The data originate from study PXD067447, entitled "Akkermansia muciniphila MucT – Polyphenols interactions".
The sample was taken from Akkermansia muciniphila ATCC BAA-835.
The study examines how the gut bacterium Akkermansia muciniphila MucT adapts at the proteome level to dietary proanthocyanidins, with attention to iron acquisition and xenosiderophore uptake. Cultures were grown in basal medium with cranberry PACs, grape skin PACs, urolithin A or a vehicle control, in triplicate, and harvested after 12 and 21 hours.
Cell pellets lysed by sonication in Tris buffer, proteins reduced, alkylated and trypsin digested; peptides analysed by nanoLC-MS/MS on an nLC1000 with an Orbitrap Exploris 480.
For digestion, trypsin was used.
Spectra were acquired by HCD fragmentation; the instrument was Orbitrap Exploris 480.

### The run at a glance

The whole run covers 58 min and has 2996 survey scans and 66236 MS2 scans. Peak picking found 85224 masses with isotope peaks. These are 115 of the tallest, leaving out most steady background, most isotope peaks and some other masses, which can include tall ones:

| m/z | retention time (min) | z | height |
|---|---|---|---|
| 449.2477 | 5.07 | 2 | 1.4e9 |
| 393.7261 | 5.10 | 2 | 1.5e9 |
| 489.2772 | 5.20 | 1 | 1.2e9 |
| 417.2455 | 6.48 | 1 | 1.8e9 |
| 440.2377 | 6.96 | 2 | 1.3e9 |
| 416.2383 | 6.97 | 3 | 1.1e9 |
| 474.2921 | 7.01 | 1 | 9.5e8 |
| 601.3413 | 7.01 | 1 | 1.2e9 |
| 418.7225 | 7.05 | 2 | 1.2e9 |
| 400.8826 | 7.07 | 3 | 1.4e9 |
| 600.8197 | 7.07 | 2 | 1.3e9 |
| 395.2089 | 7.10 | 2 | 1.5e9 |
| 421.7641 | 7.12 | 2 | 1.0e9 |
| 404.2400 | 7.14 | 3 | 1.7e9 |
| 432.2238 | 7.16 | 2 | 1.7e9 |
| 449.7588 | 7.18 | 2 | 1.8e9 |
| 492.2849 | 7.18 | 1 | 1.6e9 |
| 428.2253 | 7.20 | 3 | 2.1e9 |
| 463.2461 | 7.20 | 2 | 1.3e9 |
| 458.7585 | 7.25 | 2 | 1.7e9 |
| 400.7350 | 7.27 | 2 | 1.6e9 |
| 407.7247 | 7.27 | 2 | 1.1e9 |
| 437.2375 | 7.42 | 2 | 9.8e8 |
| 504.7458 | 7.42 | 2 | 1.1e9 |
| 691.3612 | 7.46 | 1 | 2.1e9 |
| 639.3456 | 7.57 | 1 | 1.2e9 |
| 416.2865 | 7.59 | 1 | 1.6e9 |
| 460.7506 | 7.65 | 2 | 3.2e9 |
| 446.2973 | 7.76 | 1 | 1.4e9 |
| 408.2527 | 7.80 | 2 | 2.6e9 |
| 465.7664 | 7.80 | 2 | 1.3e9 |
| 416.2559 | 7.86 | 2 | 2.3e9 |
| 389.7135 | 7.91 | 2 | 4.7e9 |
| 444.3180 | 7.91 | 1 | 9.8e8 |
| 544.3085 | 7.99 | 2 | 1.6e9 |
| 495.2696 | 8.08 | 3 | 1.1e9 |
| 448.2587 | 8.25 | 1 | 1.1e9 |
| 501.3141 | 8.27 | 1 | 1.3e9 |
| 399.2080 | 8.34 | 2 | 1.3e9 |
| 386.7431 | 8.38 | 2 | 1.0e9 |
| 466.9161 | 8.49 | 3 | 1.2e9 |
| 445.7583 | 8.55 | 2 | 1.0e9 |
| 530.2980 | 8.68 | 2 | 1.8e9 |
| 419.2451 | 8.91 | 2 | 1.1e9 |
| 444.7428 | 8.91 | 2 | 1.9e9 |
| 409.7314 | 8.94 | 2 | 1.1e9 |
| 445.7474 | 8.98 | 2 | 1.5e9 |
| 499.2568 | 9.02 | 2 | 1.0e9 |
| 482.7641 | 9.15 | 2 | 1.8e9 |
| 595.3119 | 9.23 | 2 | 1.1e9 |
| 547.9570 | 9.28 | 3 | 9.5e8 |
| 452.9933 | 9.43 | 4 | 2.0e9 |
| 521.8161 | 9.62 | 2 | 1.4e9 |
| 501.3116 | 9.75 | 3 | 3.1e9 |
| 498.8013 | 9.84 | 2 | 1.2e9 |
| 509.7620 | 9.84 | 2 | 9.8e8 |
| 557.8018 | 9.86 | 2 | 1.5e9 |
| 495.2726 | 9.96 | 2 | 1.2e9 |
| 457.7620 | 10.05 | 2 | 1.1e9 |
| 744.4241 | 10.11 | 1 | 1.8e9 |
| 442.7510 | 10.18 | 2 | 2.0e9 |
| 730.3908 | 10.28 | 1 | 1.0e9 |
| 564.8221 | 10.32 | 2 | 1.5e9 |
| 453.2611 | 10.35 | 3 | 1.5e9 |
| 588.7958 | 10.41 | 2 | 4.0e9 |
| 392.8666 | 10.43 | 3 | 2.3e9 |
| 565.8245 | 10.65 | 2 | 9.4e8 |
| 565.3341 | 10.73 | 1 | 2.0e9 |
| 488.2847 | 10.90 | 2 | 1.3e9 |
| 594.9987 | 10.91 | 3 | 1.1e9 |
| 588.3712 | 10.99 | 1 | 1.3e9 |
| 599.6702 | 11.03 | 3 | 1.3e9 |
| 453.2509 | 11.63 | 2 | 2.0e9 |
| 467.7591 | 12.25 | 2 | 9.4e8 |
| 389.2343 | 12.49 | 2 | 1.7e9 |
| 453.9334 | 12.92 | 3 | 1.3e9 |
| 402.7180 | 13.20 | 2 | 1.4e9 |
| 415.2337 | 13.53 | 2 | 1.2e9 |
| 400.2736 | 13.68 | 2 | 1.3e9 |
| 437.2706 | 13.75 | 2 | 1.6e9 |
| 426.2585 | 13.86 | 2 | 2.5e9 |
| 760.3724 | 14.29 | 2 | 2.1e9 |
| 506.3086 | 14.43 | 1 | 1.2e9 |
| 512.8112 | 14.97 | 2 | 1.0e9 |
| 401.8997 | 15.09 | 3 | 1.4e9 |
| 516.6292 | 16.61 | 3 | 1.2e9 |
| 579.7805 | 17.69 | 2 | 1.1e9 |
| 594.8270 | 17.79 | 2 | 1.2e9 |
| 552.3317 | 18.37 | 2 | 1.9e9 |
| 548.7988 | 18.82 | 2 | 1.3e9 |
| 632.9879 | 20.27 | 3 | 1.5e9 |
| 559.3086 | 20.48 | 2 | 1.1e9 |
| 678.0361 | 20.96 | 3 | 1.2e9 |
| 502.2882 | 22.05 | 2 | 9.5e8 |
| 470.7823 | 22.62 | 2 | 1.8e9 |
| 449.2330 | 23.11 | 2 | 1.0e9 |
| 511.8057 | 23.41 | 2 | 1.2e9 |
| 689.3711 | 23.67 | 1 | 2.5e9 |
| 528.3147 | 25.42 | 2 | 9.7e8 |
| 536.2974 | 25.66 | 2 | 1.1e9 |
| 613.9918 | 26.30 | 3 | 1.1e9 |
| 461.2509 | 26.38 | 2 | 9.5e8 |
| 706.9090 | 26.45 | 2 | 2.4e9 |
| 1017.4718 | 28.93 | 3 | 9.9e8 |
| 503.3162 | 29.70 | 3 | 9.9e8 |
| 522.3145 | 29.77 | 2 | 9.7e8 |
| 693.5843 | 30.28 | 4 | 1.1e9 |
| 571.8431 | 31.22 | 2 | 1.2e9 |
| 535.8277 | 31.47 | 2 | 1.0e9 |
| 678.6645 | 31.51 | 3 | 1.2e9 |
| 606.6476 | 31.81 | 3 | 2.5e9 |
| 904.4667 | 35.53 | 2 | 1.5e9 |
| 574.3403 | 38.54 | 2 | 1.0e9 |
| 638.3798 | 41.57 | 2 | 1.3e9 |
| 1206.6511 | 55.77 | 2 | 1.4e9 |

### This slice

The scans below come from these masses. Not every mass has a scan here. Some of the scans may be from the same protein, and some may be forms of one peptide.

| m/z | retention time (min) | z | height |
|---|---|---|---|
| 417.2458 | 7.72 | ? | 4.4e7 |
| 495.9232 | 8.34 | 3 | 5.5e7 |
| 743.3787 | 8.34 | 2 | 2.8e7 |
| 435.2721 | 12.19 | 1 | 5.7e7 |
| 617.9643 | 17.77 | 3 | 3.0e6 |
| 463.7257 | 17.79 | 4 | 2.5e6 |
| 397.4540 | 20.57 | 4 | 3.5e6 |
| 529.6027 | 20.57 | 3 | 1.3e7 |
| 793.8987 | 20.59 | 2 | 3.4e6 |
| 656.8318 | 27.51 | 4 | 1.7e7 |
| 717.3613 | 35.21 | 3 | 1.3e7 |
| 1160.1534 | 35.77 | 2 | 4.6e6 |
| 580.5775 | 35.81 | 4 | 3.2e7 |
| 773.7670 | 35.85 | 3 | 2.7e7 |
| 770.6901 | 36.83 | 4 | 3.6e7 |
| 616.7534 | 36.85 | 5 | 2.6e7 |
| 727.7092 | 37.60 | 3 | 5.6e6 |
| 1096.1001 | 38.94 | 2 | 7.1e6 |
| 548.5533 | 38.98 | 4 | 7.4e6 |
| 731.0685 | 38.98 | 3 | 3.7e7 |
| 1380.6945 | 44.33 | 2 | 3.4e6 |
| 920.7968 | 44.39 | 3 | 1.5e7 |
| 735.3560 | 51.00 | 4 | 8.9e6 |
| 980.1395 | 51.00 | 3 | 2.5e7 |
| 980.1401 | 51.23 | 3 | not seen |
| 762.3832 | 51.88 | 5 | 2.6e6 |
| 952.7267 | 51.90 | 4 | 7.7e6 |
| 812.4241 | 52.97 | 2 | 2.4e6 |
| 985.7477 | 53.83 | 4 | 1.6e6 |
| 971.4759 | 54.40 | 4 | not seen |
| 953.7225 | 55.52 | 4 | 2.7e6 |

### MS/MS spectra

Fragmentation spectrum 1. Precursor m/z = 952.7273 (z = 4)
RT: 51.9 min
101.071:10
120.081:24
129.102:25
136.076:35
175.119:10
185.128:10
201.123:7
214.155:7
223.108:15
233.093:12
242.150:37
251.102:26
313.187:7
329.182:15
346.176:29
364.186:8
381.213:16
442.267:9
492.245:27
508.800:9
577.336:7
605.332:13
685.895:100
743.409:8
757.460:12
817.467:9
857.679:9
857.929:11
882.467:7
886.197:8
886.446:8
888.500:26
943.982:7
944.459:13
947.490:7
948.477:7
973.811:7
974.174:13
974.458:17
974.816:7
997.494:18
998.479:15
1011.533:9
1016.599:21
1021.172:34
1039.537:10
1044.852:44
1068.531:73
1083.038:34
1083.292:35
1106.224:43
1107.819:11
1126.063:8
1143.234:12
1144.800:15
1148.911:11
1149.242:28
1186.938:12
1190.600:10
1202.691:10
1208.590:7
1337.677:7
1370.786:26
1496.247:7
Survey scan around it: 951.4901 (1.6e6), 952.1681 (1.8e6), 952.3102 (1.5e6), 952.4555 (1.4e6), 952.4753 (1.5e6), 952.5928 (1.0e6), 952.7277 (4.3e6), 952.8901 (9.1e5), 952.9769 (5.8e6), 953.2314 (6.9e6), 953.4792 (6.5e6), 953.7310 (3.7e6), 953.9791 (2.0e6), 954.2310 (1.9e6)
Peak identities:
y1: 175.12
y6: 757.46
y7: 888.50
y8: 1016.60
y8(2+): 508.80
y10: 1202.69
y12: 1370.79
y12(2+): 685.90
y13(2+): 743.41
y15(2+): 882.47
y18(2+): 1068.53
y19(2+): 1126.06
y24(3+): 973.81
y25(3+): 997.49
y26(3+): 1021.17
y27(3+): 1044.85
y29(3+): 1106.22
y30(3+): 1148.91
b2: 251.10
b3: 364.19
b4: 492.25
b5: 605.33
b2-H2O: 233.09
b3-H2O: 346.18
a2: 223.11
a5: 577.34
parent-NH3(4+): 948.48
int(LA): 185.13
int(SL): 201.12
int(LQ-CO): 214.16
int(LQ): 242.15
int(QLA): 313.19
int(SLQ): 329.18
int(SLQL): 442.27
Q immonium: 101.07
F immonium: 120.08
Y immonium: 136.08
y30(3+) iso1: 1149.24
Putative peptide: YSLQLAAAAMDFFKDDKEMFDPASVKMQEIIVR [secure, 99%]
Protein: Tetratricopeptide TPR_2 repeat protein (Amuc_0544, B2UP12)

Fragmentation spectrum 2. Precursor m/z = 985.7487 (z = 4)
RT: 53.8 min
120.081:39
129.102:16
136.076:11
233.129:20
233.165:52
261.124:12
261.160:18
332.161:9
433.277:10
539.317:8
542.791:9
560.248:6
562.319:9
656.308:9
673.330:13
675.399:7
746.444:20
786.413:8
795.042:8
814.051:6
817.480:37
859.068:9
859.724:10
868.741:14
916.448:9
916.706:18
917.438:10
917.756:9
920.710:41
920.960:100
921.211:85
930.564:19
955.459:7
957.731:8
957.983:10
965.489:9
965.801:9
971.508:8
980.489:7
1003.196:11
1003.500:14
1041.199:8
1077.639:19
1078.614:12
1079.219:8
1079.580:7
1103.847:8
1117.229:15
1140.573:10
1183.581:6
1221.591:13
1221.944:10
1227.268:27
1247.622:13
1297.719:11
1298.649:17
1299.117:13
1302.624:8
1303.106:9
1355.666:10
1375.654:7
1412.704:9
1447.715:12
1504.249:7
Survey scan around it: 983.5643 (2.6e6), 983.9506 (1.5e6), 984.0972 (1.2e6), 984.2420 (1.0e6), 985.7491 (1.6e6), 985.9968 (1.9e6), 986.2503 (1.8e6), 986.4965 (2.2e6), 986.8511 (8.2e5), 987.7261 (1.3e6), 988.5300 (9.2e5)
Peak identities:
y4: 433.28
y5: 562.32
y6: 675.40
y7: 746.44
y8: 817.48
y9: 930.56
y10: 1077.64
y10(2+): 539.32
y12: 1297.72
y27(3+): 965.49
y28(2+): 1504.25
y32(3+): 1140.57
y34(3+): 1227.27
y34(4+): 920.71
b2: 261.16
y1-H2O: 129.10
b8-NH3: 916.45
a2: 233.17
int(PYA): 332.16
int(PYANN): 560.25
int(PYANNL): 673.33
F immonium: 120.08
Y immonium: 136.08
y34(4+) iso1: 920.96
y34(4+) iso2: 921.21
Putative peptide: LFPYANNLLANLCAGSKEHEQEAEGYFLAALESAKK [probable, 90%]
Protein: Tetratricopeptide TPR_2 repeat protein (Amuc_0544, B2UP12)

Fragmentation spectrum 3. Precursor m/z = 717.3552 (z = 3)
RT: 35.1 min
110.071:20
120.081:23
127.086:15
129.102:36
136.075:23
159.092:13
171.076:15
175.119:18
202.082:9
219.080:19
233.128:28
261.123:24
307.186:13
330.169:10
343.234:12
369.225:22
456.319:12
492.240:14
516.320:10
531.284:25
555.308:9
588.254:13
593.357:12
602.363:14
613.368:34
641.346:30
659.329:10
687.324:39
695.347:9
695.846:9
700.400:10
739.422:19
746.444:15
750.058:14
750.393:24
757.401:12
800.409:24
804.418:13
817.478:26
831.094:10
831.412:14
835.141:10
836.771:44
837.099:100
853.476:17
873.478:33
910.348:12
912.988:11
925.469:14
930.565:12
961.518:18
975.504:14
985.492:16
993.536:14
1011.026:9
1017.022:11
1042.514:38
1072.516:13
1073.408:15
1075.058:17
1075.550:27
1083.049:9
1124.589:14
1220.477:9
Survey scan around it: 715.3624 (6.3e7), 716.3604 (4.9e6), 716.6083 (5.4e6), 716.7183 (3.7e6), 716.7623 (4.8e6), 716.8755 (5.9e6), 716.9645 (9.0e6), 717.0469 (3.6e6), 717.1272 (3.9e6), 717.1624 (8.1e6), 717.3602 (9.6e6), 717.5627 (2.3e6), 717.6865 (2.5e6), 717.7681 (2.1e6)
Against scan 2, this peptide measures about 1789.92 Da lighter. The peaks in common include that scan's y7, y8 and y9.
Peak identities:
y7: 746.44
y8: 817.48
y9: 930.57
b8: 910.35
b9: 1073.41
b10: 1220.48
y1-H2O: 129.10
H immonium: 110.07
F immonium: 120.08
Y immonium: 136.08
Putative peptide: EHEQEAEGYFLAALESAKK [uncertain, 60%]
Protein: Tetratricopeptide TPR_2 repeat protein (Amuc_0544, B2UP12), if the peptide is right
Probably mixed in: KITIPDPNNIGPMTTWPPR (3+), giving y1 175.12, b3 343.23, y3 369.23, b4 456.32, y6 757.40, y8 985.49, b9 993.54, y9 1042.51

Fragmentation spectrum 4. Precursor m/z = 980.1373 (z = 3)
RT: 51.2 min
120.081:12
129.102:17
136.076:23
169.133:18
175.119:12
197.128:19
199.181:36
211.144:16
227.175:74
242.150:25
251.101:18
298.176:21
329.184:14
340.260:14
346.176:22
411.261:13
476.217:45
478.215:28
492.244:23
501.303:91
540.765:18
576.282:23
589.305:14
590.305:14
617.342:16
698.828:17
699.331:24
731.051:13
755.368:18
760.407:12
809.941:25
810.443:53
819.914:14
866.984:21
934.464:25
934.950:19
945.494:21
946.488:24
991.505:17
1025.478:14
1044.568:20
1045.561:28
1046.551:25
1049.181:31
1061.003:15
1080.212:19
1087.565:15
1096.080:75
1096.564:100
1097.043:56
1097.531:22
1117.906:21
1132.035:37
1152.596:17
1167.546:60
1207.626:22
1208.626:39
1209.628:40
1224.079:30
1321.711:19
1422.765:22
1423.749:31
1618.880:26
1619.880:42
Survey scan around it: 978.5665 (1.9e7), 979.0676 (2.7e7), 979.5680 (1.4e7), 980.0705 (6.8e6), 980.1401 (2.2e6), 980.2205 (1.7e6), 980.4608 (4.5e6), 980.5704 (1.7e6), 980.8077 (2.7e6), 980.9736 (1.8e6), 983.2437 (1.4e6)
Against scan 1, this peptide measures about 869.49 Da lighter. Recurring here: scan 1's b2 and b4. Moved by the same mass: scan 1's y12 to 501.30 (y5 here).
Peak identities:
y5: 501.30
y10(2+): 576.28
y13(2+): 755.37
y17(2+): 1025.48
y18(2+): 1061.00
y20(2+): 1132.04
y21(2+): 1167.55
y22(2+): 1224.08
b2: 251.10
b4: 492.24
y1-H2O: 129.10
y5-H2O(2+): 242.15
b3-H2O: 346.18
int(SLQ): 329.18
F immonium: 120.08
Y immonium: 136.08
Putative peptide: YSLQLAAAAMDFFKDDKEMFDPASVK [probable, 90%]
Protein: Tetratricopeptide TPR_2 repeat protein (Amuc_0544, B2UP12)

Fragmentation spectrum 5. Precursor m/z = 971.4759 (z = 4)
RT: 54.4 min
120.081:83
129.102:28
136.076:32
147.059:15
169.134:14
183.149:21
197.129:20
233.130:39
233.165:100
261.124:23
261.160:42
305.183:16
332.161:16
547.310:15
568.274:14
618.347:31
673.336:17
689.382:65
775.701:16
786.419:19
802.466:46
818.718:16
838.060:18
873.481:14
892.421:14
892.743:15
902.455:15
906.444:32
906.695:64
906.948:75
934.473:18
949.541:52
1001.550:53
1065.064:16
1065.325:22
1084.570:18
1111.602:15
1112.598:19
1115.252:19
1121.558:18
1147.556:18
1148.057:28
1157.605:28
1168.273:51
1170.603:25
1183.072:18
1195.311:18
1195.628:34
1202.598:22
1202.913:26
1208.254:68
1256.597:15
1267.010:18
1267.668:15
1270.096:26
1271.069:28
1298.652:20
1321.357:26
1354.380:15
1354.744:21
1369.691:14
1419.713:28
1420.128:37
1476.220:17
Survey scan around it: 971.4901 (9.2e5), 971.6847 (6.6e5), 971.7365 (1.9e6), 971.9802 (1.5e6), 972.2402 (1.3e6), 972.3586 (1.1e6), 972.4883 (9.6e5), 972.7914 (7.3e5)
Peak identities:
y3: 305.18
y5: 547.31
y6: 618.35
y7: 689.38
y8: 802.47
y9: 949.54
y10: 1112.60
y12: 1298.65
y13: 1369.69
y21(2+): 1147.56
y22(2+): 1183.07
y23(2+): 1270.10
y31(3+): 1121.56
y33(3+): 1208.25
y33(4+): 906.44
b2: 261.16
y1-H2O: 129.10
a2: 233.17
int(PYA): 332.16
int(PYANNL): 673.34
F immonium: 120.08
Y immonium: 136.08
y33(4+) iso1: 906.70
y33(4+) iso2: 906.95
y21(2+) iso1: 1148.06
Putative peptide: LFPYANNLLANLC[Propionamide]AGSKEHEQEAEGYFLAALESAK [outside chance, 35%]
Protein: Tetratricopeptide TPR_2 repeat protein (Amuc_0544, B2UP12), if the peptide is right

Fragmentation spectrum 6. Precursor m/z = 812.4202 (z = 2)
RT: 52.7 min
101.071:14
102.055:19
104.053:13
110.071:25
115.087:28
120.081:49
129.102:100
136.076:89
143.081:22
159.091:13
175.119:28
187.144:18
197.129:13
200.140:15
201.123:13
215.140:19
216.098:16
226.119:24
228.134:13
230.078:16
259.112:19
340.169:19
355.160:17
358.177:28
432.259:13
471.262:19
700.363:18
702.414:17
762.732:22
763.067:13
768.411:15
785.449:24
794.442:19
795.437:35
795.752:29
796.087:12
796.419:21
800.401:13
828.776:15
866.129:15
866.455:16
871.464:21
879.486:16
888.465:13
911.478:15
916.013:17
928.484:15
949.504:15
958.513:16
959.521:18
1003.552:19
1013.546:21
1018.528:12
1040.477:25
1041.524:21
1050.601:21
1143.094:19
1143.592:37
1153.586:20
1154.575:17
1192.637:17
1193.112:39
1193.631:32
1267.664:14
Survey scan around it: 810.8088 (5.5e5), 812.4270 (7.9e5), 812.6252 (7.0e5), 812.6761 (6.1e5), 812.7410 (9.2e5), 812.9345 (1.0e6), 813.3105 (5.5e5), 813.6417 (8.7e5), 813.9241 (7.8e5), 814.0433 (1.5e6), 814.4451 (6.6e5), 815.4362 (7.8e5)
Peak identities:
y9: 1040.48
y10: 1153.59
b2: 259.11
b3: 358.18
b4: 471.26
y1-H2O: 129.10
b3-H2O: 340.17
E immonium: 102.06
M immonium: 104.05
Y immonium: 136.08
Putative peptide: [Delta:H(2)C(2)]-MTVLLEEAVNSYTK [outside chance, 35%]
Protein: Tetratricopeptide TPR_2 repeat protein (Amuc_0544, B2UP12), if the peptide is right

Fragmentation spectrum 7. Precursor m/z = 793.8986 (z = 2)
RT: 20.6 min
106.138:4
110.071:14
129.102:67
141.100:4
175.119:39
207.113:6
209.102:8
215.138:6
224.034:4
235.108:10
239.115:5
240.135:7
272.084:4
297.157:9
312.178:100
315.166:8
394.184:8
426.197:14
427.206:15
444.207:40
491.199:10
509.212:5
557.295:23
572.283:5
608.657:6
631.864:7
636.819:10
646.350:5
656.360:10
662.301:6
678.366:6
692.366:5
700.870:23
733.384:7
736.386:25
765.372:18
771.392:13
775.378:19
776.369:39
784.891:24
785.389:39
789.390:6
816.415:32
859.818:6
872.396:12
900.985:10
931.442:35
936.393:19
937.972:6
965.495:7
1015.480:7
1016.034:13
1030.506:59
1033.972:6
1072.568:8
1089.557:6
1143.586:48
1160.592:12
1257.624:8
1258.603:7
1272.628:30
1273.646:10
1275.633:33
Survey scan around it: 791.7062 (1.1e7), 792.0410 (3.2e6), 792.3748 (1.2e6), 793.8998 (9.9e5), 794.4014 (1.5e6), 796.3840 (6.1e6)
Peak identities:
y1: 175.12
y2: 312.18
y3: 427.21
y6: 816.42
y7: 931.44
y8: 1030.51
y9: 1143.59
y10: 1272.63
y10(2+): 636.82
y11(2+): 700.87
y12(2+): 736.39
b3: 315.17
b4: 444.21
b5: 557.30
b6: 656.36
b7: 771.39
b10: 1160.59
b11: 1275.63
y11-NH3(2+): 692.37
b3-H2O: 297.16
b4-H2O: 426.20
b9-NH3: 1015.48
b10-NH3(2+): 572.28
b11-H2O: 1257.62
b11-NH3: 1258.60
parent-H2O(2+): 784.89
parent-NH3(2+): 785.39
H immonium: 110.07
Putative peptide: DAKEIVDNFKDHR [secure, 99%]
Protein: Tetratricopeptide TPR_2 repeat protein (Amuc_0544, B2UP12)

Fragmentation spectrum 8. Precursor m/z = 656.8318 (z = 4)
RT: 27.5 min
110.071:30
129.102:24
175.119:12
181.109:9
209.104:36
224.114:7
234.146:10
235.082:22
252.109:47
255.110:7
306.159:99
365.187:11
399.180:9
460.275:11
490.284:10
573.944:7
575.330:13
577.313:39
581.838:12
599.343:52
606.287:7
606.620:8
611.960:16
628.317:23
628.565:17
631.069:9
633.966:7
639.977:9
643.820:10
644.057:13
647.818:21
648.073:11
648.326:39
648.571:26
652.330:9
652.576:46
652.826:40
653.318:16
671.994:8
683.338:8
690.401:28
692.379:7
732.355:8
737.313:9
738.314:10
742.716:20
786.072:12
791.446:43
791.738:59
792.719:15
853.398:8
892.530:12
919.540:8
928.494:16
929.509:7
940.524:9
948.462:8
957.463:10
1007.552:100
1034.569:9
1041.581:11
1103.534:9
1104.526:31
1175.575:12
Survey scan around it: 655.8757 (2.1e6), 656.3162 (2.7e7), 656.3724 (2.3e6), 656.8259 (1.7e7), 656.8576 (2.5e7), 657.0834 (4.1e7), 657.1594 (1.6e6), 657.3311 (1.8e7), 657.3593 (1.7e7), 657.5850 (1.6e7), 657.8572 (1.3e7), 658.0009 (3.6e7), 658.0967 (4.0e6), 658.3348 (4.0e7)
Peak identities:
y1: 175.12
y4: 490.28
y5: 577.31
y6: 690.40
y7: 791.45
y8: 919.54
y8(2+): 460.28
y9: 1034.57
y10(2+): 581.84
y19(3+): 742.72
y20(3+): 791.74
y21(4+): 628.32
b2: 252.11
b3: 399.18
b14(2+): 853.40
b15(3+): 611.96
b17(3+): 683.34
b19(2+): 1103.53
b2-NH3: 235.08
a2: 224.11
parent-H2O(4+): 652.33
parent-NH3(4+): 652.58
H immonium: 110.07
y21(4+) iso1: 628.57
parent-NH3(4+) iso1: 652.83
Putative peptide: NHFYRFPGVDNDKDKTLSAMLR [secure, 99%]
Protein: Tetratricopeptide TPR_2 repeat protein (Amuc_0544, B2UP12)
Probably mixed in: DRIPVPTIDMR (2+), giving y2 306.16, b8 892.53, y8 928.49, b9 1007.55, y9 1041.58

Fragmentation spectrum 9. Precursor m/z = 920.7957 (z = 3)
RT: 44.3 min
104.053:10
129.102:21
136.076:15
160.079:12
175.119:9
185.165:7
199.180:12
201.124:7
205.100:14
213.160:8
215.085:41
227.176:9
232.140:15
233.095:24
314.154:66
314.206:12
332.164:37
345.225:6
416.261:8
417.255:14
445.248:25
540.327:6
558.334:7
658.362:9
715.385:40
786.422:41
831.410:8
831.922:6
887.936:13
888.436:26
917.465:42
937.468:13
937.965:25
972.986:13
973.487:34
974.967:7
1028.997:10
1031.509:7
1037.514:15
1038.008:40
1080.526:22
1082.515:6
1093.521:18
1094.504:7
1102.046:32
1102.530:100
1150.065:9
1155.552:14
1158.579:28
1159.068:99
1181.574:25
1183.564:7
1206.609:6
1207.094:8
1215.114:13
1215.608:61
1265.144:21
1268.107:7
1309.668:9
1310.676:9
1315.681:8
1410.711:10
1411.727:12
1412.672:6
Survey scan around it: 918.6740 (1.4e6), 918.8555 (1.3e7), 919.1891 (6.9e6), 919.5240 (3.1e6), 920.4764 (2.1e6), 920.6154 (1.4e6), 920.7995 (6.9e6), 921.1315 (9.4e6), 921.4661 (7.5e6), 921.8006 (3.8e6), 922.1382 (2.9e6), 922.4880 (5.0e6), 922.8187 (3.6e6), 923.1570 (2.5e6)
Peak identities:
y1: 175.12
y2: 232.14
y3: 345.23
y4: 416.26
y6: 658.36
y7: 715.39
y8: 786.42
y9: 917.47
y10: 1080.53
y11: 1181.57
y12: 1309.67
y13: 1410.71
y16(2+): 887.94
y17(2+): 937.47
y18(2+): 972.99
y19(2+): 1037.51
y21(2+): 1158.58
y22(2+): 1215.11
b2: 233.10
b3: 332.16
b4: 445.25
b5: 558.33
y19-NH3(2+): 1029.00
y20-NH3(2+): 1093.52
y21-NH3(2+): 1150.07
b2-H2O: 215.09
b3-H2O: 314.15
b5-H2O: 540.33
b15-H2O(2+): 831.92
a2: 205.10
a4: 417.26
int(VL-CO): 185.17
int(LL-CO): 199.18
int(TV): 201.12
int(VL): 213.16
int(LL): 227.18
int(TVL): 314.21
M immonium: 104.05
Y immonium: 136.08
y16(2+) iso1: 888.44
y17(2+) iso1: 937.97
y12 iso1: 1310.68
Putative peptide: MTVLLEEAVNSYTKTYMAGNQALGR [secure, 99%]
Protein: Tetratricopeptide TPR_2 repeat protein (Amuc_0544, B2UP12)

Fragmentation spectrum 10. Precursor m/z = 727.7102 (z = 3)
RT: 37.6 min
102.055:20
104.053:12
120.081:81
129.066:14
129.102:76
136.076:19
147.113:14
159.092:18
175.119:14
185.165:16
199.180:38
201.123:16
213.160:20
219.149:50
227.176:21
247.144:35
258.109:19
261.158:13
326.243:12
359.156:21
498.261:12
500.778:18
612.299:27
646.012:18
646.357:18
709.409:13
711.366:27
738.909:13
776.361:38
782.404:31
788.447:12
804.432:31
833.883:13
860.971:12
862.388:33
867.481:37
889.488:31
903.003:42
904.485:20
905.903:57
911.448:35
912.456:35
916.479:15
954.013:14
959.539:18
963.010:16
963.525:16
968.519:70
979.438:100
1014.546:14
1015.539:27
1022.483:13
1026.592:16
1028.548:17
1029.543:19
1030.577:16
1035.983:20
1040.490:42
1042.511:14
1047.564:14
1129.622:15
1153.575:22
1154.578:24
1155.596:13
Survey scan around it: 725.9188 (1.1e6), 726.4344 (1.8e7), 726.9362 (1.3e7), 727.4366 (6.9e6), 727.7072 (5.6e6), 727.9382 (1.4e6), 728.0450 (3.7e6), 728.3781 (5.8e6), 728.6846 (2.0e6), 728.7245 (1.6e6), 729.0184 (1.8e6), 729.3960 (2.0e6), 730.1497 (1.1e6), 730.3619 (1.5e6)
Peak identities:
y1: 147.11
y4: 498.26
y5: 612.30
y6: 711.37
y7: 782.40
y8: 911.45
y9: 1040.49
y10: 1153.58
b3: 359.16
b9: 1028.55
y1-H2O: 129.10
y9-H2O: 1022.48
E immonium: 102.06
M immonium: 104.05
Y immonium: 136.08
y8 iso1: 912.46
b9 iso1: 1029.54
y10 iso1: 1154.58
Putative peptide: KDDPKMTVLLEEAVNSYTK [secure, 99%]
Protein: Tetratricopeptide TPR_2 repeat protein (Amuc_0544, B2UP12)

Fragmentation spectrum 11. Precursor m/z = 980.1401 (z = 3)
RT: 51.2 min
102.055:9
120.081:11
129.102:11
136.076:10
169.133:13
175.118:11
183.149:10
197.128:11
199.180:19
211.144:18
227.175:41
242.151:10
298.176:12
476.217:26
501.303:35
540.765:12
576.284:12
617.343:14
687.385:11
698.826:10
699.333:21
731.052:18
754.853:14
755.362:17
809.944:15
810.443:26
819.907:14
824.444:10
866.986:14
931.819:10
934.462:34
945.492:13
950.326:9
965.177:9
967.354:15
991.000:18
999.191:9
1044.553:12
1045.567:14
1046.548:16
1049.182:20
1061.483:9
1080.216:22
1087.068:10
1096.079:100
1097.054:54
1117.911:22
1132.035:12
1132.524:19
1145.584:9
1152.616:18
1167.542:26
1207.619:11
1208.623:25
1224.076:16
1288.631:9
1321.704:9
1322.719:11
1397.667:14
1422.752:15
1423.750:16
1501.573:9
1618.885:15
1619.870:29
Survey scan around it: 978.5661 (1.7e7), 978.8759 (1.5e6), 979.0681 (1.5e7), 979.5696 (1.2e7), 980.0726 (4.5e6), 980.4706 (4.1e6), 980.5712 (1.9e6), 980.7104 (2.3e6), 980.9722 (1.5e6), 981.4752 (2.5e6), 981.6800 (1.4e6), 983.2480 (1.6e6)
Same precursor as scan 4 and at about the same time. Shared peaks include that scan's y5, y10(2+), y13(2+), y20(2+), y21(2+) and y22(2+).
Peak identities:
y5: 501.30
y10(2+): 576.28
y13(2+): 755.36
y20(2+): 1132.04
y21(2+): 1167.54
y22(2+): 1224.08
y1-H2O: 129.10
y5-H2O(2+): 242.15
y14-H2O(2+): 819.91
E immonium: 102.06
F immonium: 120.08
Y immonium: 136.08
Putative peptide: YSLQLAAAAMDFFKDDKEMFDPASVK [uncertain, 60%]
Protein: Tetratricopeptide TPR_2 repeat protein (Amuc_0544, B2UP12), if the peptide is right

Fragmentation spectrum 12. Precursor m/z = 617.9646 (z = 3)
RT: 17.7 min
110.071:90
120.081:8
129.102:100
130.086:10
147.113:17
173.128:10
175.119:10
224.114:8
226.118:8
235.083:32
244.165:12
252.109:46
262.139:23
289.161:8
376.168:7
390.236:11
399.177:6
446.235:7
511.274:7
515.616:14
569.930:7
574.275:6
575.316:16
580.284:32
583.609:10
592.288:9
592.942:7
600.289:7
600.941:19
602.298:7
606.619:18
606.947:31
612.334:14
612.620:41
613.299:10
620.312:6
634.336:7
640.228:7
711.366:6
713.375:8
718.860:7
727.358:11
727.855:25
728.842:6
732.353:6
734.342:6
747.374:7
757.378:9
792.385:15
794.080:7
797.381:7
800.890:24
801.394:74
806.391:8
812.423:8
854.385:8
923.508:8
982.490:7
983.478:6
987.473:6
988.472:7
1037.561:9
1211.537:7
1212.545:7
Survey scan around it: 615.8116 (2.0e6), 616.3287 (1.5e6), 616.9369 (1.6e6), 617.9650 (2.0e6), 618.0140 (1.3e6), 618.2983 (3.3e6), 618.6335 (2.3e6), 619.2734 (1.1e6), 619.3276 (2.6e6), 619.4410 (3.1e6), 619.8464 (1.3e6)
Relative to scan 8, this peptide measures about 772.43 Da lighter. Recurring here: that scan's b2 and b3. Shifted by that mass: scan 8's y8 to 147.11 (y1 here), y9 to 262.14 (y2 here).
Peak identities:
y1: 147.11
y2: 262.14
y3: 390.24
y9: 987.47
y12(2+): 727.36
y13(2+): 800.89
b2: 252.11
b3: 399.18
y1-H2O: 129.10
y1-NH3: 130.09
b2-NH3: 235.08
a2: 224.11
H immonium: 110.07
F immonium: 120.08
y9 iso1: 988.47
Putative peptide: NHFYRFPGVDNDKDK [secure, 99%]
Protein: Tetratricopeptide TPR_2 repeat protein (Amuc_0544, B2UP12)

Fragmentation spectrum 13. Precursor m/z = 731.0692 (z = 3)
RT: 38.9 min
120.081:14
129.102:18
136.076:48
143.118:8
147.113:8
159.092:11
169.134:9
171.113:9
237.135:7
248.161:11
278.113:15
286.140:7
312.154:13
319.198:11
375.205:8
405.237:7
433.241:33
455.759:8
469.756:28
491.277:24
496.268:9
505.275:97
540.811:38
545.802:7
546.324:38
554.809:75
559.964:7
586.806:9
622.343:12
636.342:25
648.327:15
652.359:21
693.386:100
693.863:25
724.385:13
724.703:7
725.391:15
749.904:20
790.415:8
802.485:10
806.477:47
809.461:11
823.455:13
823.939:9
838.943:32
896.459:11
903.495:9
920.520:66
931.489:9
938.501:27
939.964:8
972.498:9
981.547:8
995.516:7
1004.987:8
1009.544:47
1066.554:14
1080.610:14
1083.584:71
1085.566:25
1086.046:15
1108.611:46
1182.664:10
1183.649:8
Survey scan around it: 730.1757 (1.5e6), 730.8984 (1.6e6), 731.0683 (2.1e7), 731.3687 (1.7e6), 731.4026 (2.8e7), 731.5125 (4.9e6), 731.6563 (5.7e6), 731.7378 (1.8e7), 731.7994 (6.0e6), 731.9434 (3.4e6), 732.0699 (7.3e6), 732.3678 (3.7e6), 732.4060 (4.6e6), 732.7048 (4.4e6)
Peak identities:
y1: 147.11
y2: 248.16
y3: 319.20
y4: 433.24
y5: 546.32
y7: 806.48
y8: 920.52
y9: 1083.58
b2: 171.11
b3: 286.14
b8: 809.46
b8(2+): 405.24
b9: 938.50
b9(2+): 469.76
b10: 1009.54
b10(2+): 505.28
b11: 1108.61
b11(2+): 554.81
b12(2+): 636.34
b14(2+): 749.90
y1-H2O: 129.10
y8-NH3: 903.50
y9-NH3: 1066.55
b10-H2O(2+): 496.27
b11-H2O(2+): 545.80
a2: 143.12
a10: 981.55
a11: 1080.61
parent-NH3(3+): 725.39
int(YN): 278.11
int(NLF): 375.21
F immonium: 120.08
Y immonium: 136.08
Putative peptide: LGDKRPAAEAVYNLFINATK [secure, 99%]
Protein: Tetratricopeptide TPR_2 repeat protein (Amuc_0544, B2UP12)

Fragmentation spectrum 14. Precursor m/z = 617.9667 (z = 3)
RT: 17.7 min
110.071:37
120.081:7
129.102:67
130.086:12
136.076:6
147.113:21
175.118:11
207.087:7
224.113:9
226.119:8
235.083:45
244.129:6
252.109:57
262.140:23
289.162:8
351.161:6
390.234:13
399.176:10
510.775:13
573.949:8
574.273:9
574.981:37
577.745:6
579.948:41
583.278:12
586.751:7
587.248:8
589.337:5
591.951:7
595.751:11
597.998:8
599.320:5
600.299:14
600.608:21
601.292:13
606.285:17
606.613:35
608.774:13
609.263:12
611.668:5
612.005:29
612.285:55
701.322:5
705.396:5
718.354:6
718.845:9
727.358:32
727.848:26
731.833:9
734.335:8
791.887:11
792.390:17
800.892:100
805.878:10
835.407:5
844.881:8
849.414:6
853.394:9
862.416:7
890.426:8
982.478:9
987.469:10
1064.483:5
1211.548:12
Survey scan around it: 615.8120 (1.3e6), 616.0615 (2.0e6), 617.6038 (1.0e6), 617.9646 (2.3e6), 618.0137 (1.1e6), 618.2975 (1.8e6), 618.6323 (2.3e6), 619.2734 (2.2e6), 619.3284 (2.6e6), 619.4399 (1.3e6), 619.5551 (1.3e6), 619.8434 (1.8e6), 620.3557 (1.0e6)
Same precursor as scan 12 and at about the same time. Shared peaks include that scan's b2, b3, y1, y2, y3, y9, y12(2+) and y13(2+).
Peak identities:
y1: 147.11
y2: 262.14
y3: 390.23
y6: 734.34
y8: 890.43
y9: 987.47
y12(2+): 727.36
y13(2+): 800.89
y14(3+): 579.95
b2: 252.11
b3: 399.18
b5: 718.35
b12(2+): 731.83
b14(2+): 853.39
y1-H2O: 129.10
y1-NH3: 130.09
y2-H2O: 244.13
y5-H2O: 601.29
y12-NH3(2+): 718.85
y13-H2O(2+): 791.89
y13-NH3(2+): 792.39
b2-NH3: 235.08
b5-NH3: 701.32
b5-NH3(2+): 351.16
b10-NH3(2+): 608.77
b14-NH3(2+): 844.88
a2: 224.11
parent-NH3(3+): 612.29
H immonium: 110.07
F immonium: 120.08
Y immonium: 136.08
Putative peptide: NHFYRFPGVDNDKDK [secure, 99%]
Protein: Tetratricopeptide TPR_2 repeat protein (Amuc_0544, B2UP12)

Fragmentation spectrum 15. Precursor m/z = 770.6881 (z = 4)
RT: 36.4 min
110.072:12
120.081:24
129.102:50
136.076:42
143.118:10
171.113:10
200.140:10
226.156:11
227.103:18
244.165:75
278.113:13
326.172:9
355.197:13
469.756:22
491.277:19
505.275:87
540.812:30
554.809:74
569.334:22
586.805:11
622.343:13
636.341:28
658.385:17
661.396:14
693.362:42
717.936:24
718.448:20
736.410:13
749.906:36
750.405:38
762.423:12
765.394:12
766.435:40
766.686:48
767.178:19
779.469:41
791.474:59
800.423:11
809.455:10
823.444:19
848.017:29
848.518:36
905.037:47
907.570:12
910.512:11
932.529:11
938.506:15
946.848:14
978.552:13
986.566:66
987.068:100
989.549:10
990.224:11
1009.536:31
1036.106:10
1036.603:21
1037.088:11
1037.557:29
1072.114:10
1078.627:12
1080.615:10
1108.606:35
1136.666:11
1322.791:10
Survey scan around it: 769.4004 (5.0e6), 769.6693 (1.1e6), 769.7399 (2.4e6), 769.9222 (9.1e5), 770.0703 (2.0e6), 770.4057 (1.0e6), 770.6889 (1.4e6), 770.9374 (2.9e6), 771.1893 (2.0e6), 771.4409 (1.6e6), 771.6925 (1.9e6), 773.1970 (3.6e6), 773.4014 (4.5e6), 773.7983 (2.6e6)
Compared with scan 13, the neutral mass is about 888.54 Da heavier. Recurring here: that scan's b9, b9(2+), b10, b10(2+), b11, b11(2+), b12(2+) and b14(2+).
Peak identities:
y2: 244.17
y5: 569.33
y7: 779.47
y8: 907.57
y12(2+): 661.40
y13(2+): 717.94
y14(2+): 791.47
y15(2+): 848.02
y16(2+): 905.04
y17(2+): 986.57
y18(2+): 1036.11
y27(3+): 989.55
b2: 171.11
b8: 809.46
b9: 938.51
b9(2+): 469.76
b10: 1009.54
b10(2+): 505.28
b11: 1108.61
b11(2+): 554.81
b12(2+): 636.34
b13(2+): 693.36
b14(2+): 749.91
b15(2+): 823.44
b27(3+): 978.55
y1-H2O: 129.10
y2-H2O: 226.16
y3-H2O: 355.20
a2: 143.12
a9: 910.51
a11: 1080.62
parent-NH3(4+): 766.44
int(EP): 227.10
int(YN): 278.11
int(PVE): 326.17
F immonium: 120.08
Y immonium: 136.08
b14(2+) iso1: 750.41
parent-NH3(4+) iso1: 766.69
y15(2+) iso1: 848.52
y17(2+) iso1: 987.07
y18(2+) iso1: 1036.60
Putative peptide: LGDKRPAAEAVYNLFINATKKPLPVEPK [secure, 99%]
Protein: Tetratricopeptide TPR_2 repeat protein (Amuc_0544, B2UP12)

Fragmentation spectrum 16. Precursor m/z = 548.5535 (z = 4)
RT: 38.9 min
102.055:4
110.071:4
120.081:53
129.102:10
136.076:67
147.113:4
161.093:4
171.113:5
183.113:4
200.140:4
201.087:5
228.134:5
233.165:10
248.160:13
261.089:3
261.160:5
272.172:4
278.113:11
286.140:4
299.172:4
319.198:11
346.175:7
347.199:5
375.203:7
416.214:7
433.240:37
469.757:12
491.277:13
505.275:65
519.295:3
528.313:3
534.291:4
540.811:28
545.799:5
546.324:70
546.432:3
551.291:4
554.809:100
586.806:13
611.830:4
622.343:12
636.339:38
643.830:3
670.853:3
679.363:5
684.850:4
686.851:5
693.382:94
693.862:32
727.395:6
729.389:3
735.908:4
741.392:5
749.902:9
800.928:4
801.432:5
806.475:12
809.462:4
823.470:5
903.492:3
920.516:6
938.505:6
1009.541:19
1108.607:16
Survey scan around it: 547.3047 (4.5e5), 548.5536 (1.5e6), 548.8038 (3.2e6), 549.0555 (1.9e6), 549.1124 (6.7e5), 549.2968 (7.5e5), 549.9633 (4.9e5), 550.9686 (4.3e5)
Same neutral mass as scan 13, at another charge and at about the same time. The peaks in common include that scan's b14(2+), y1, y2, y3, y4, y5, y7 and y8.
Peak identities:
y1: 147.11
y2: 248.16
y3: 319.20
y4: 433.24
y5: 546.32
y6(2+): 347.20
y7: 806.48
y8: 920.52
y13(2+): 727.40
b2: 171.11
b3: 286.14
b8: 809.46
b9: 938.51
b9(2+): 469.76
b10: 1009.54
b10(2+): 505.28
b11: 1108.61
b11(2+): 554.81
b12(2+): 636.34
b14(2+): 749.90
y1-H2O: 129.10
y4-NH3: 416.21
y5-H2O: 528.31
y8-NH3: 903.49
b11-H2O(2+): 545.80
b13-NH3(2+): 684.85
b14-NH3(2+): 741.39
int(NL-CO): 200.14
int(AE): 201.09
int(NL): 228.13
int(LF-CO): 233.17
int(LF): 261.16
int(YN): 278.11
int(INA): 299.17
int(NLF): 375.20
E immonium: 102.06
F immonium: 120.08
Y immonium: 136.08
Putative peptide: LGDKRPAAEAVYNLFINATK [secure, 99%]
Protein: Tetratricopeptide TPR_2 repeat protein (Amuc_0544, B2UP12)

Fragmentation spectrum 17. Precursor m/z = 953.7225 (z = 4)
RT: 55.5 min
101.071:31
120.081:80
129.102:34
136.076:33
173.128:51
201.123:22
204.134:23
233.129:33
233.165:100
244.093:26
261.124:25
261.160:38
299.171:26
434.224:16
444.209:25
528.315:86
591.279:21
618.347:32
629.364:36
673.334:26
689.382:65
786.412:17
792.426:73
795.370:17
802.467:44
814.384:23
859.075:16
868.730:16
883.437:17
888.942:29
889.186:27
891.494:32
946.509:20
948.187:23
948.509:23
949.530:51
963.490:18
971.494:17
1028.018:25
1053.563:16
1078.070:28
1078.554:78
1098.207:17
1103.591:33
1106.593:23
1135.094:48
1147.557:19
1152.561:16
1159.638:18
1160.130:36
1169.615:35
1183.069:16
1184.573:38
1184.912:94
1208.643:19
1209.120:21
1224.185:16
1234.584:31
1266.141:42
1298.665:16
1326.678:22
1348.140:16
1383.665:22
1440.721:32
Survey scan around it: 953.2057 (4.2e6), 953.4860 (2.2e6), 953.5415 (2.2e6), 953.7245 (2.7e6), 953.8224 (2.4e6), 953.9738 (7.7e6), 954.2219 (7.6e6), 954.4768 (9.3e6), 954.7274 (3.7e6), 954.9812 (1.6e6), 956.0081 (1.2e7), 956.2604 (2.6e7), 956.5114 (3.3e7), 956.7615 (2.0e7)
Compared with scan 2, the neutral mass is about 128.10 Da lighter. Recurring here: scan 2's b2. Moved by the same mass: scan 2's y5 to 434.22 (y4 here), y7 to 618.35 (y6 here), y8 to 689.38 (y7 here), y9 to 802.47 (y8 here), y10 to 949.53 (y9 here).
Peak identities:
y4: 434.22
y6: 618.35
y7: 689.38
y8: 802.47
y9: 949.53
y11: 1169.62
y12: 1298.67
y21(2+): 1147.56
y22(2+): 1183.07
y23(2+): 1234.58
y25(2+): 1348.14
y26(2+): 1383.67
y33(3+): 1184.57
b2: 261.16
y1-H2O: 129.10
y2-NH3: 201.12
a2: 233.17
int(LAN): 299.17
int(PYANNL): 673.33
Q immonium: 101.07
F immonium: 120.08
Y immonium: 136.08
y33(3+) iso1: 1184.91
Putative peptide: LFPYANNLLANLCAGSKEHEQEAEGYFLAALESAK [probable, 90%]
Protein: Tetratricopeptide TPR_2 repeat protein (Amuc_0544, B2UP12)

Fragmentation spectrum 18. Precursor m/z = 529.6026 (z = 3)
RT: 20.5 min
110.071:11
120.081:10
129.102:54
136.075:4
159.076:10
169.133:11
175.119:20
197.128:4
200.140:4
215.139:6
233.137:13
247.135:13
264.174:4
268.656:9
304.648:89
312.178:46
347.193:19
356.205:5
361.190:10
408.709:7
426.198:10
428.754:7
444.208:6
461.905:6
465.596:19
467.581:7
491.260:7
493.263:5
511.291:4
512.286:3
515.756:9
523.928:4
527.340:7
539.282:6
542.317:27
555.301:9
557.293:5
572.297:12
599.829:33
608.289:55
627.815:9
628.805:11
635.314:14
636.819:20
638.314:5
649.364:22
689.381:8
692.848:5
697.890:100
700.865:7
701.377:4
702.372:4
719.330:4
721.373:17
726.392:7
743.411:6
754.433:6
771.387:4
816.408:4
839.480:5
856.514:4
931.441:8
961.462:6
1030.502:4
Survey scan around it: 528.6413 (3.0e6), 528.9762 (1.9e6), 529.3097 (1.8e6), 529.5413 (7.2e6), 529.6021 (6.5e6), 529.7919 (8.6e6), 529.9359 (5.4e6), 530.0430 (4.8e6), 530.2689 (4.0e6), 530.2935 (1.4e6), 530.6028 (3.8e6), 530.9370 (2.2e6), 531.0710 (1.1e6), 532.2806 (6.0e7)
The same neutral mass as scan 7, at another charge and at about the same time. Recurring here: scan 7's b7, y1, y2, y6, y7, y8, y10(2+) and y11(2+).
Peak identities:
y1: 175.12
y2: 312.18
y4: 555.30
y5: 702.37
y6: 816.41
y6(2+): 408.71
y7: 931.44
y8: 1030.50
y8(2+): 515.76
y9(2+): 572.30
y10(2+): 636.82
y11(2+): 700.87
y11(3+): 467.58
y12(3+): 491.26
b4: 444.21
b5: 557.29
b7: 771.39
b11(2+): 638.31
y10-H2O(2+): 627.82
b4-H2O: 426.20
b5-H2O: 539.28
a2: 159.08
parent-NH3(3+): 523.93
H immonium: 110.07
F immonium: 120.08
Putative peptide: DAKEIVDNFKDHR [secure, 99%]
Protein: Tetratricopeptide TPR_2 repeat protein (Amuc_0544, B2UP12)
Probably mixed in: RQAHDIPVDNIISEPVRR (4+), giving b3 356.21, b4 493.26, y4 527.34, b5 608.29, b6 721.37, y6 743.41

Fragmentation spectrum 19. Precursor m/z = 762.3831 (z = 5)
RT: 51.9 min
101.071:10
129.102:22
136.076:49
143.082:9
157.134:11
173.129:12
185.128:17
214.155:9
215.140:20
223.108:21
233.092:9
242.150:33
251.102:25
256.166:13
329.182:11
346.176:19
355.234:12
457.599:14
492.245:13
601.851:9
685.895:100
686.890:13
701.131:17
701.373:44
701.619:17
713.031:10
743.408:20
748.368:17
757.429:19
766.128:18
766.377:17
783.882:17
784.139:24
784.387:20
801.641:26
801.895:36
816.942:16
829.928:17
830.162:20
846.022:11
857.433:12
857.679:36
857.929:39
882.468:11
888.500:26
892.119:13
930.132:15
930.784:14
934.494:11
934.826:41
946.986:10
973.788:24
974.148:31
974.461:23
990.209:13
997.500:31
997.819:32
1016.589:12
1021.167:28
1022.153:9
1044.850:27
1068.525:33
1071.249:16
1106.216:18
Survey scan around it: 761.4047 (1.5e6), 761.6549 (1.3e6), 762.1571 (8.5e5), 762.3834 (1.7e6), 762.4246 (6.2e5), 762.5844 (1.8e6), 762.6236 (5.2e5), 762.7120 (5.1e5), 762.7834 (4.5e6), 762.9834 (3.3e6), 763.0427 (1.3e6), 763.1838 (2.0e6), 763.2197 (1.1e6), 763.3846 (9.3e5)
The same neutral mass as scan 1, in a different charge state and at about the same time. Recurring here: that scan's y8, y12(2+), y13(2+), y15(2+), y25(3+), y26(3+), y27(3+) and y29(3+).
Peak identities:
y7: 888.50
y8: 1016.59
y10(2+): 601.85
y12(2+): 685.90
y12(3+): 457.60
y13(2+): 743.41
y14(2+): 816.94
y15(2+): 882.47
y16(2+): 946.99
y23(3+): 930.13
y25(3+): 997.50
y26(3+): 1021.17
y27(3+): 1044.85
y29(3+): 1106.22
b2: 251.10
b4: 492.25
b26(3+): 974.15
b2-H2O: 233.09
b3-H2O: 346.18
a2: 223.11
int(AA): 143.08
int(LA-CO): 157.13
int(LA): 185.13
int(LQ-CO): 214.16
int(LQ): 242.15
int(LAA): 256.17
int(SLQ): 329.18
int(LQL): 355.23
Q immonium: 101.07
Y immonium: 136.08
Putative peptide: YSLQLAAAAMDFFKDDKEMFDPASVKMQEIIVR [probable, 90%]
Protein: Tetratricopeptide TPR_2 repeat protein (Amuc_0544, B2UP12)

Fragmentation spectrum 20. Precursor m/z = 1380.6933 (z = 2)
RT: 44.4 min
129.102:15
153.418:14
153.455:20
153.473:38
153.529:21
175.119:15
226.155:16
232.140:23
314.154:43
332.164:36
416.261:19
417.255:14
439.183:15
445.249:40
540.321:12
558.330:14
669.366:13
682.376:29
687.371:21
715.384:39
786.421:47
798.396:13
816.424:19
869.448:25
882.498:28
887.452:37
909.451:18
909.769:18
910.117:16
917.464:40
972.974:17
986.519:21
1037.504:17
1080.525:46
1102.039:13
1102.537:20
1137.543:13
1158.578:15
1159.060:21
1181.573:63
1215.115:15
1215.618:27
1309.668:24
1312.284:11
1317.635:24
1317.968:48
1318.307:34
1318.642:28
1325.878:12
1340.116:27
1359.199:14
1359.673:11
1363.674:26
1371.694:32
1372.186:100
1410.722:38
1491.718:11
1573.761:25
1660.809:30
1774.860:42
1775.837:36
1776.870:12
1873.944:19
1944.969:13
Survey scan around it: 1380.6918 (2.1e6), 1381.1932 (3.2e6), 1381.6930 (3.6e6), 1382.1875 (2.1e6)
The same neutral mass as scan 9, in a different charge state and at about the same time. The peaks in common include scan 9's y10, y11, y12, y13, y18(2+), y19(2+), y21(2+) and y22(2+).
Peak identities:
y1: 175.12
y2: 232.14
y4: 416.26
y7: 715.38
y8: 786.42
y9: 917.46
y10: 1080.53
y11: 1181.57
y12: 1309.67
y13: 1410.72
y14: 1573.76
y15: 1660.81
y16: 1774.86
y17: 1873.94
y18: 1944.97
y18(2+): 972.97
y19(2+): 1037.50
y20(2+): 1102.04
y21(2+): 1158.58
y22(2+): 1215.12
b3: 332.16
b4: 445.25
b5: 558.33
b6: 687.37
b7: 816.42
b8: 887.45
b9: 986.52
b3-H2O: 314.15
b5-H2O: 540.32
b6-H2O: 669.37
b7-H2O: 798.40
b8-H2O: 869.45
a4: 417.26
parent-H2O(2+): 1371.69
parent-NH3(2+): 1372.19
y20(2+) iso1: 1102.54
y22(2+) iso1: 1215.62
Putative peptide: MTVLLEEAVNSYTKTYMAGNQALGR [secure, 99%]
Protein: Tetratricopeptide TPR_2 repeat protein (Amuc_0544, B2UP12)

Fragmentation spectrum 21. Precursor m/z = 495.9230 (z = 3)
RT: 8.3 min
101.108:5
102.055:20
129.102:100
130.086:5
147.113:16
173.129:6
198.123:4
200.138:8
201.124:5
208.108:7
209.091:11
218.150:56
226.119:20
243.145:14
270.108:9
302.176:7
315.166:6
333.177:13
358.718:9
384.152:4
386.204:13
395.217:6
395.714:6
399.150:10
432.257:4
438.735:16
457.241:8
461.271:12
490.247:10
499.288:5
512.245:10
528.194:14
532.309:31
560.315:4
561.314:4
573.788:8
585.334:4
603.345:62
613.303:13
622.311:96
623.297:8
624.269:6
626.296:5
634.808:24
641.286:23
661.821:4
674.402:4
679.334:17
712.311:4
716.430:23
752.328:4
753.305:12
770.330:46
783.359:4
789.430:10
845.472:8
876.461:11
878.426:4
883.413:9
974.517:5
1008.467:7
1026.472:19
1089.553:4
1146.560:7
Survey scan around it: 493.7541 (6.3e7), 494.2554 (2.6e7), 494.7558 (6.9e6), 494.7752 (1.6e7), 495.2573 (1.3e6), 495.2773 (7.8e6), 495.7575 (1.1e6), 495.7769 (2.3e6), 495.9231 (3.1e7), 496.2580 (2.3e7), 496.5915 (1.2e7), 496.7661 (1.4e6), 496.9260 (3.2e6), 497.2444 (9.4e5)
Peak identities:
y1: 147.11
y2: 218.15
y3: 333.18
y4: 461.27
y5: 532.31
y6: 603.35
y6(2+): 302.18
y7: 716.43
y7(2+): 358.72
y8: 845.47
y9: 974.52
y11: 1146.56
y11(2+): 573.79
y12(2+): 622.31
y13(2+): 679.33
b2: 243.15
b5: 512.25
b6: 641.29
b7: 770.33
b8: 883.41
b12(2+): 634.81
y1-H2O: 129.10
y1-NH3: 130.09
y2-H2O: 200.14
y2-NH3: 201.12
y3-H2O: 315.17
y6-H2O: 585.33
y12-H2O(2+): 613.30
b2-NH3: 226.12
b6-NH3: 624.27
b7-H2O: 752.33
b7-NH3: 753.31
b10-NH3: 1008.47
b12-NH3(2+): 626.30
b13-NH3(2+): 661.82
a1: 101.11
parent-NH3(3+): 490.25
int(PGD): 270.11
int(NPGD): 384.15
int(AAKD): 386.20
int(PGDE): 399.15
int(PGDEE): 528.19
E immonium: 102.06
Putative peptide: KNPGDEELAAKDAK [secure, 99%]
Protein: Tetratricopeptide TPR_2 repeat protein (Amuc_0544, B2UP12)

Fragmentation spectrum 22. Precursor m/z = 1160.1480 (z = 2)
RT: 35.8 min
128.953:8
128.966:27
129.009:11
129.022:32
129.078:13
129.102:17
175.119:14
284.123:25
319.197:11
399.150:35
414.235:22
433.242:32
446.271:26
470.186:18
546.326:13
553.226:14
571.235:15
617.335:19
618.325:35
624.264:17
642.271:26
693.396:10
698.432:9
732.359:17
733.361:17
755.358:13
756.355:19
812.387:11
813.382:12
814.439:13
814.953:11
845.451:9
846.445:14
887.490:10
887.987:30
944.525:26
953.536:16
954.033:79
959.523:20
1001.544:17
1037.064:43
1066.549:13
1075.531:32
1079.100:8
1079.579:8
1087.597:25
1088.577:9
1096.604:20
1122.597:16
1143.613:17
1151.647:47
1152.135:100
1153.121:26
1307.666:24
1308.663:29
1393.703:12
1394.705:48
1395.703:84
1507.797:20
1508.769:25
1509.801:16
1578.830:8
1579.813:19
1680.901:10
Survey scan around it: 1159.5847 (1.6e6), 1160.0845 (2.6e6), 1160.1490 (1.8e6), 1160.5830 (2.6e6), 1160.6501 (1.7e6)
Compared with scan 13, this peptide measures about 128.10 Da heavier. The peaks in common include that scan's y3, y4 and y5. Moved by the same mass: that scan's b3 to 414.24 (b4 here).
Peak identities:
y3: 319.20
y4: 433.24
y5: 546.33
y6: 693.40
y17(2+): 953.54
b4: 414.24
b6: 698.43
b16(2+): 887.49
y1-H2O: 129.10
y9-NH3: 1066.55
y14-NH3: 1507.80
y17-H2O(2+): 944.53
y20-NH3(2+): 1087.60
parent-NH3(2+): 1151.65
Putative peptide: KLGDKRPAAEAVYNLFINATK [probable, 90%]
Protein: Tetratricopeptide TPR_2 repeat protein (Amuc_0544, B2UP12)
Probably mixed in: GIPADDATAISGQYLLDGNGTIR (2+), giving y1 175.12, y4 446.27, y6 617.34, y8 845.45, y13 1393.70

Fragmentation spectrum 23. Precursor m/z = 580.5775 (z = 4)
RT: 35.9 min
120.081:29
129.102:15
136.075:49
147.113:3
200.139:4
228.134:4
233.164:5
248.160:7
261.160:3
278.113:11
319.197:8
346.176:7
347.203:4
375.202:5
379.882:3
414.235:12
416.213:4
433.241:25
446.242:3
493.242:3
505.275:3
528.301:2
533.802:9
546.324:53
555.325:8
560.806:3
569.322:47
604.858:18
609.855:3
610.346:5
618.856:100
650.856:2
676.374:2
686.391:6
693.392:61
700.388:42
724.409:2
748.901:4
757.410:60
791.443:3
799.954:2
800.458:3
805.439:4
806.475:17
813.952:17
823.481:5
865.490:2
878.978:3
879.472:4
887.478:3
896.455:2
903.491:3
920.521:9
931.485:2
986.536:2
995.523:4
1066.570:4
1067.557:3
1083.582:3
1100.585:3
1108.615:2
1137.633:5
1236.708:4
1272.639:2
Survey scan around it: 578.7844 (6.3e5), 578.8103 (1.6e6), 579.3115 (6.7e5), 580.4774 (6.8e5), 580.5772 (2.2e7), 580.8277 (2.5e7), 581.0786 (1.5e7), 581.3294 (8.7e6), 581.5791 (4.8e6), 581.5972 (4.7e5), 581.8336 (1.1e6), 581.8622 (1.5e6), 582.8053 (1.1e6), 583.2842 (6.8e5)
Same neutral mass as scan 22, at another charge and at about the same time. Shared peaks include scan 22's b4, b16(2+), y3, y4, y5 and y6.
Peak identities:
y1: 147.11
y2: 248.16
y3: 319.20
y4: 433.24
y5: 546.32
y6: 693.39
y6(2+): 347.20
y7: 806.48
y8: 920.52
y9: 1083.58
b4: 414.24
b10(2+): 533.80
b11: 1137.63
b11(2+): 569.32
b11(3+): 379.88
b12: 1236.71
b12(2+): 618.86
b13(2+): 700.39
b14(2+): 757.41
b14(3+): 505.28
b15(2+): 813.95
b16(2+): 887.48
y1-H2O: 129.10
y4-NH3: 416.21
y8-NH3: 903.49
b11-NH3(2+): 560.81
b12-H2O(2+): 609.86
b12-NH3(2+): 610.35
b14-NH3(2+): 748.90
b15-NH3(2+): 805.44
b16-NH3(2+): 878.98
int(NL-CO): 200.14
int(NL): 228.13
int(LF-CO): 233.16
int(LF): 261.16
int(YN): 278.11
int(NLF): 375.20
int(FINA): 446.24
F immonium: 120.08
Y immonium: 136.08
Putative peptide: KLGDKRPAAEAVYNLFINATK [secure, 99%]
Protein: Tetratricopeptide TPR_2 repeat protein (Amuc_0544, B2UP12)

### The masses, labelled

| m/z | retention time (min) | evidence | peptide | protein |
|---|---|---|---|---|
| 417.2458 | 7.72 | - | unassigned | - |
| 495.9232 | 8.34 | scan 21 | KNPGDEELAAKDAK | Tetratricopeptide TPR_2 repeat protein (B2UP12) |
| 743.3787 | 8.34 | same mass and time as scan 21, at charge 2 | KNPGDEELAAKDAK | Tetratricopeptide TPR_2 repeat protein (B2UP12) |
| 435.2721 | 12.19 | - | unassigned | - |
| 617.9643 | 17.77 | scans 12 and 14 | NHFYRFPGVDNDKDK | Tetratricopeptide TPR_2 repeat protein (B2UP12) |
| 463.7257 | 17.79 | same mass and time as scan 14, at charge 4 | NHFYRFPGVDNDKDK | Tetratricopeptide TPR_2 repeat protein (B2UP12) |
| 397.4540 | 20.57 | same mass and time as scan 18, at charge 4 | DAKEIVDNFKDHR | Tetratricopeptide TPR_2 repeat protein (B2UP12) |
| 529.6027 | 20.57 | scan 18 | DAKEIVDNFKDHR | Tetratricopeptide TPR_2 repeat protein (B2UP12) |
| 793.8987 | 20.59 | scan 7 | DAKEIVDNFKDHR | Tetratricopeptide TPR_2 repeat protein (B2UP12) |
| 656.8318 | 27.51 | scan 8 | NHFYRFPGVDNDKDKTLSAMLR | Tetratricopeptide TPR_2 repeat protein (B2UP12) |
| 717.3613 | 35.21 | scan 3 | EHEQEAEGYFLAALESAKK (uncertain) | Tetratricopeptide TPR_2 repeat protein (B2UP12), if the peptide is right |
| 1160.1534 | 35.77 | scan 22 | KLGDKRPAAEAVYNLFINATK | Tetratricopeptide TPR_2 repeat protein (B2UP12) |
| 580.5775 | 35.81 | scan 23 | KLGDKRPAAEAVYNLFINATK | Tetratricopeptide TPR_2 repeat protein (B2UP12) |
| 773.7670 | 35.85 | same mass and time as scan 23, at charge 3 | KLGDKRPAAEAVYNLFINATK | Tetratricopeptide TPR_2 repeat protein (B2UP12) |
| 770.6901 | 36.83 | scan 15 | LGDKRPAAEAVYNLFINATKKPLPVEPK | Tetratricopeptide TPR_2 repeat protein (B2UP12) |
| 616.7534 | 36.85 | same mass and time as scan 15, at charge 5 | LGDKRPAAEAVYNLFINATKKPLPVEPK | Tetratricopeptide TPR_2 repeat protein (B2UP12) |
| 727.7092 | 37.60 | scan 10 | KDDPKMTVLLEEAVNSYTK | Tetratricopeptide TPR_2 repeat protein (B2UP12) |
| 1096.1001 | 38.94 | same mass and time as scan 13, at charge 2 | LGDKRPAAEAVYNLFINATK | Tetratricopeptide TPR_2 repeat protein (B2UP12) |
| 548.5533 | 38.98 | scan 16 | LGDKRPAAEAVYNLFINATK | Tetratricopeptide TPR_2 repeat protein (B2UP12) |
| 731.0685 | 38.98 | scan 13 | LGDKRPAAEAVYNLFINATK | Tetratricopeptide TPR_2 repeat protein (B2UP12) |
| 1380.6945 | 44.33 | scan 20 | MTVLLEEAVNSYTKTYMAGNQALGR | Tetratricopeptide TPR_2 repeat protein (B2UP12) |
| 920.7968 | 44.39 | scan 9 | MTVLLEEAVNSYTKTYMAGNQALGR | Tetratricopeptide TPR_2 repeat protein (B2UP12) |
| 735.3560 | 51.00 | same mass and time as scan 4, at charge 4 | YSLQLAAAAMDFFKDDKEMFDPASVK | Tetratricopeptide TPR_2 repeat protein (B2UP12) |
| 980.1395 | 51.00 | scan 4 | YSLQLAAAAMDFFKDDKEMFDPASVK | Tetratricopeptide TPR_2 repeat protein (B2UP12) |
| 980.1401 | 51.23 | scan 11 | YSLQLAAAAMDFFKDDKEMFDPASVK (uncertain) | Tetratricopeptide TPR_2 repeat protein (B2UP12), if the peptide is right |
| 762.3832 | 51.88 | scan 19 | YSLQLAAAAMDFFKDDKEMFDPASVKMQEIIVR | Tetratricopeptide TPR_2 repeat protein (B2UP12) |
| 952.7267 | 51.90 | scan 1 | YSLQLAAAAMDFFKDDKEMFDPASVKMQEIIVR | Tetratricopeptide TPR_2 repeat protein (B2UP12) |
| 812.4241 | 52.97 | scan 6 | [Delta:H(2)C(2)]-MTVLLEEAVNSYTK (only a guess) | Tetratricopeptide TPR_2 repeat protein (B2UP12), if the peptide is right |
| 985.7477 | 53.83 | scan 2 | LFPYANNLLANLCAGSKEHEQEAEGYFLAALESAKK | Tetratricopeptide TPR_2 repeat protein (B2UP12) |
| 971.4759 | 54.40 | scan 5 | LFPYANNLLANLC[Propionamide]AGSKEHEQEAEGYFLAALESAK (only a guess) | Tetratricopeptide TPR_2 repeat protein (B2UP12), if the peptide is right |
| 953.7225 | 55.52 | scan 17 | LFPYANNLLANLCAGSKEHEQEAEGYFLAALESAK | Tetratricopeptide TPR_2 repeat protein (B2UP12) |

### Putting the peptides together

- Scans 1, 2, 4, 7, 8, 9, 10, 12, 13, 14, 15, 16, 17, 18, 19, 20, 21, 22 and 23: 13 peptides of Tetratricopeptide TPR_2 repeat protein (Amuc_0544, B2UP12). These scans cover residues 549-636, 668-700, 704-733 and 742-763 of its 1077 residues. Scans 3, 5, 6 and 11 may belong here too.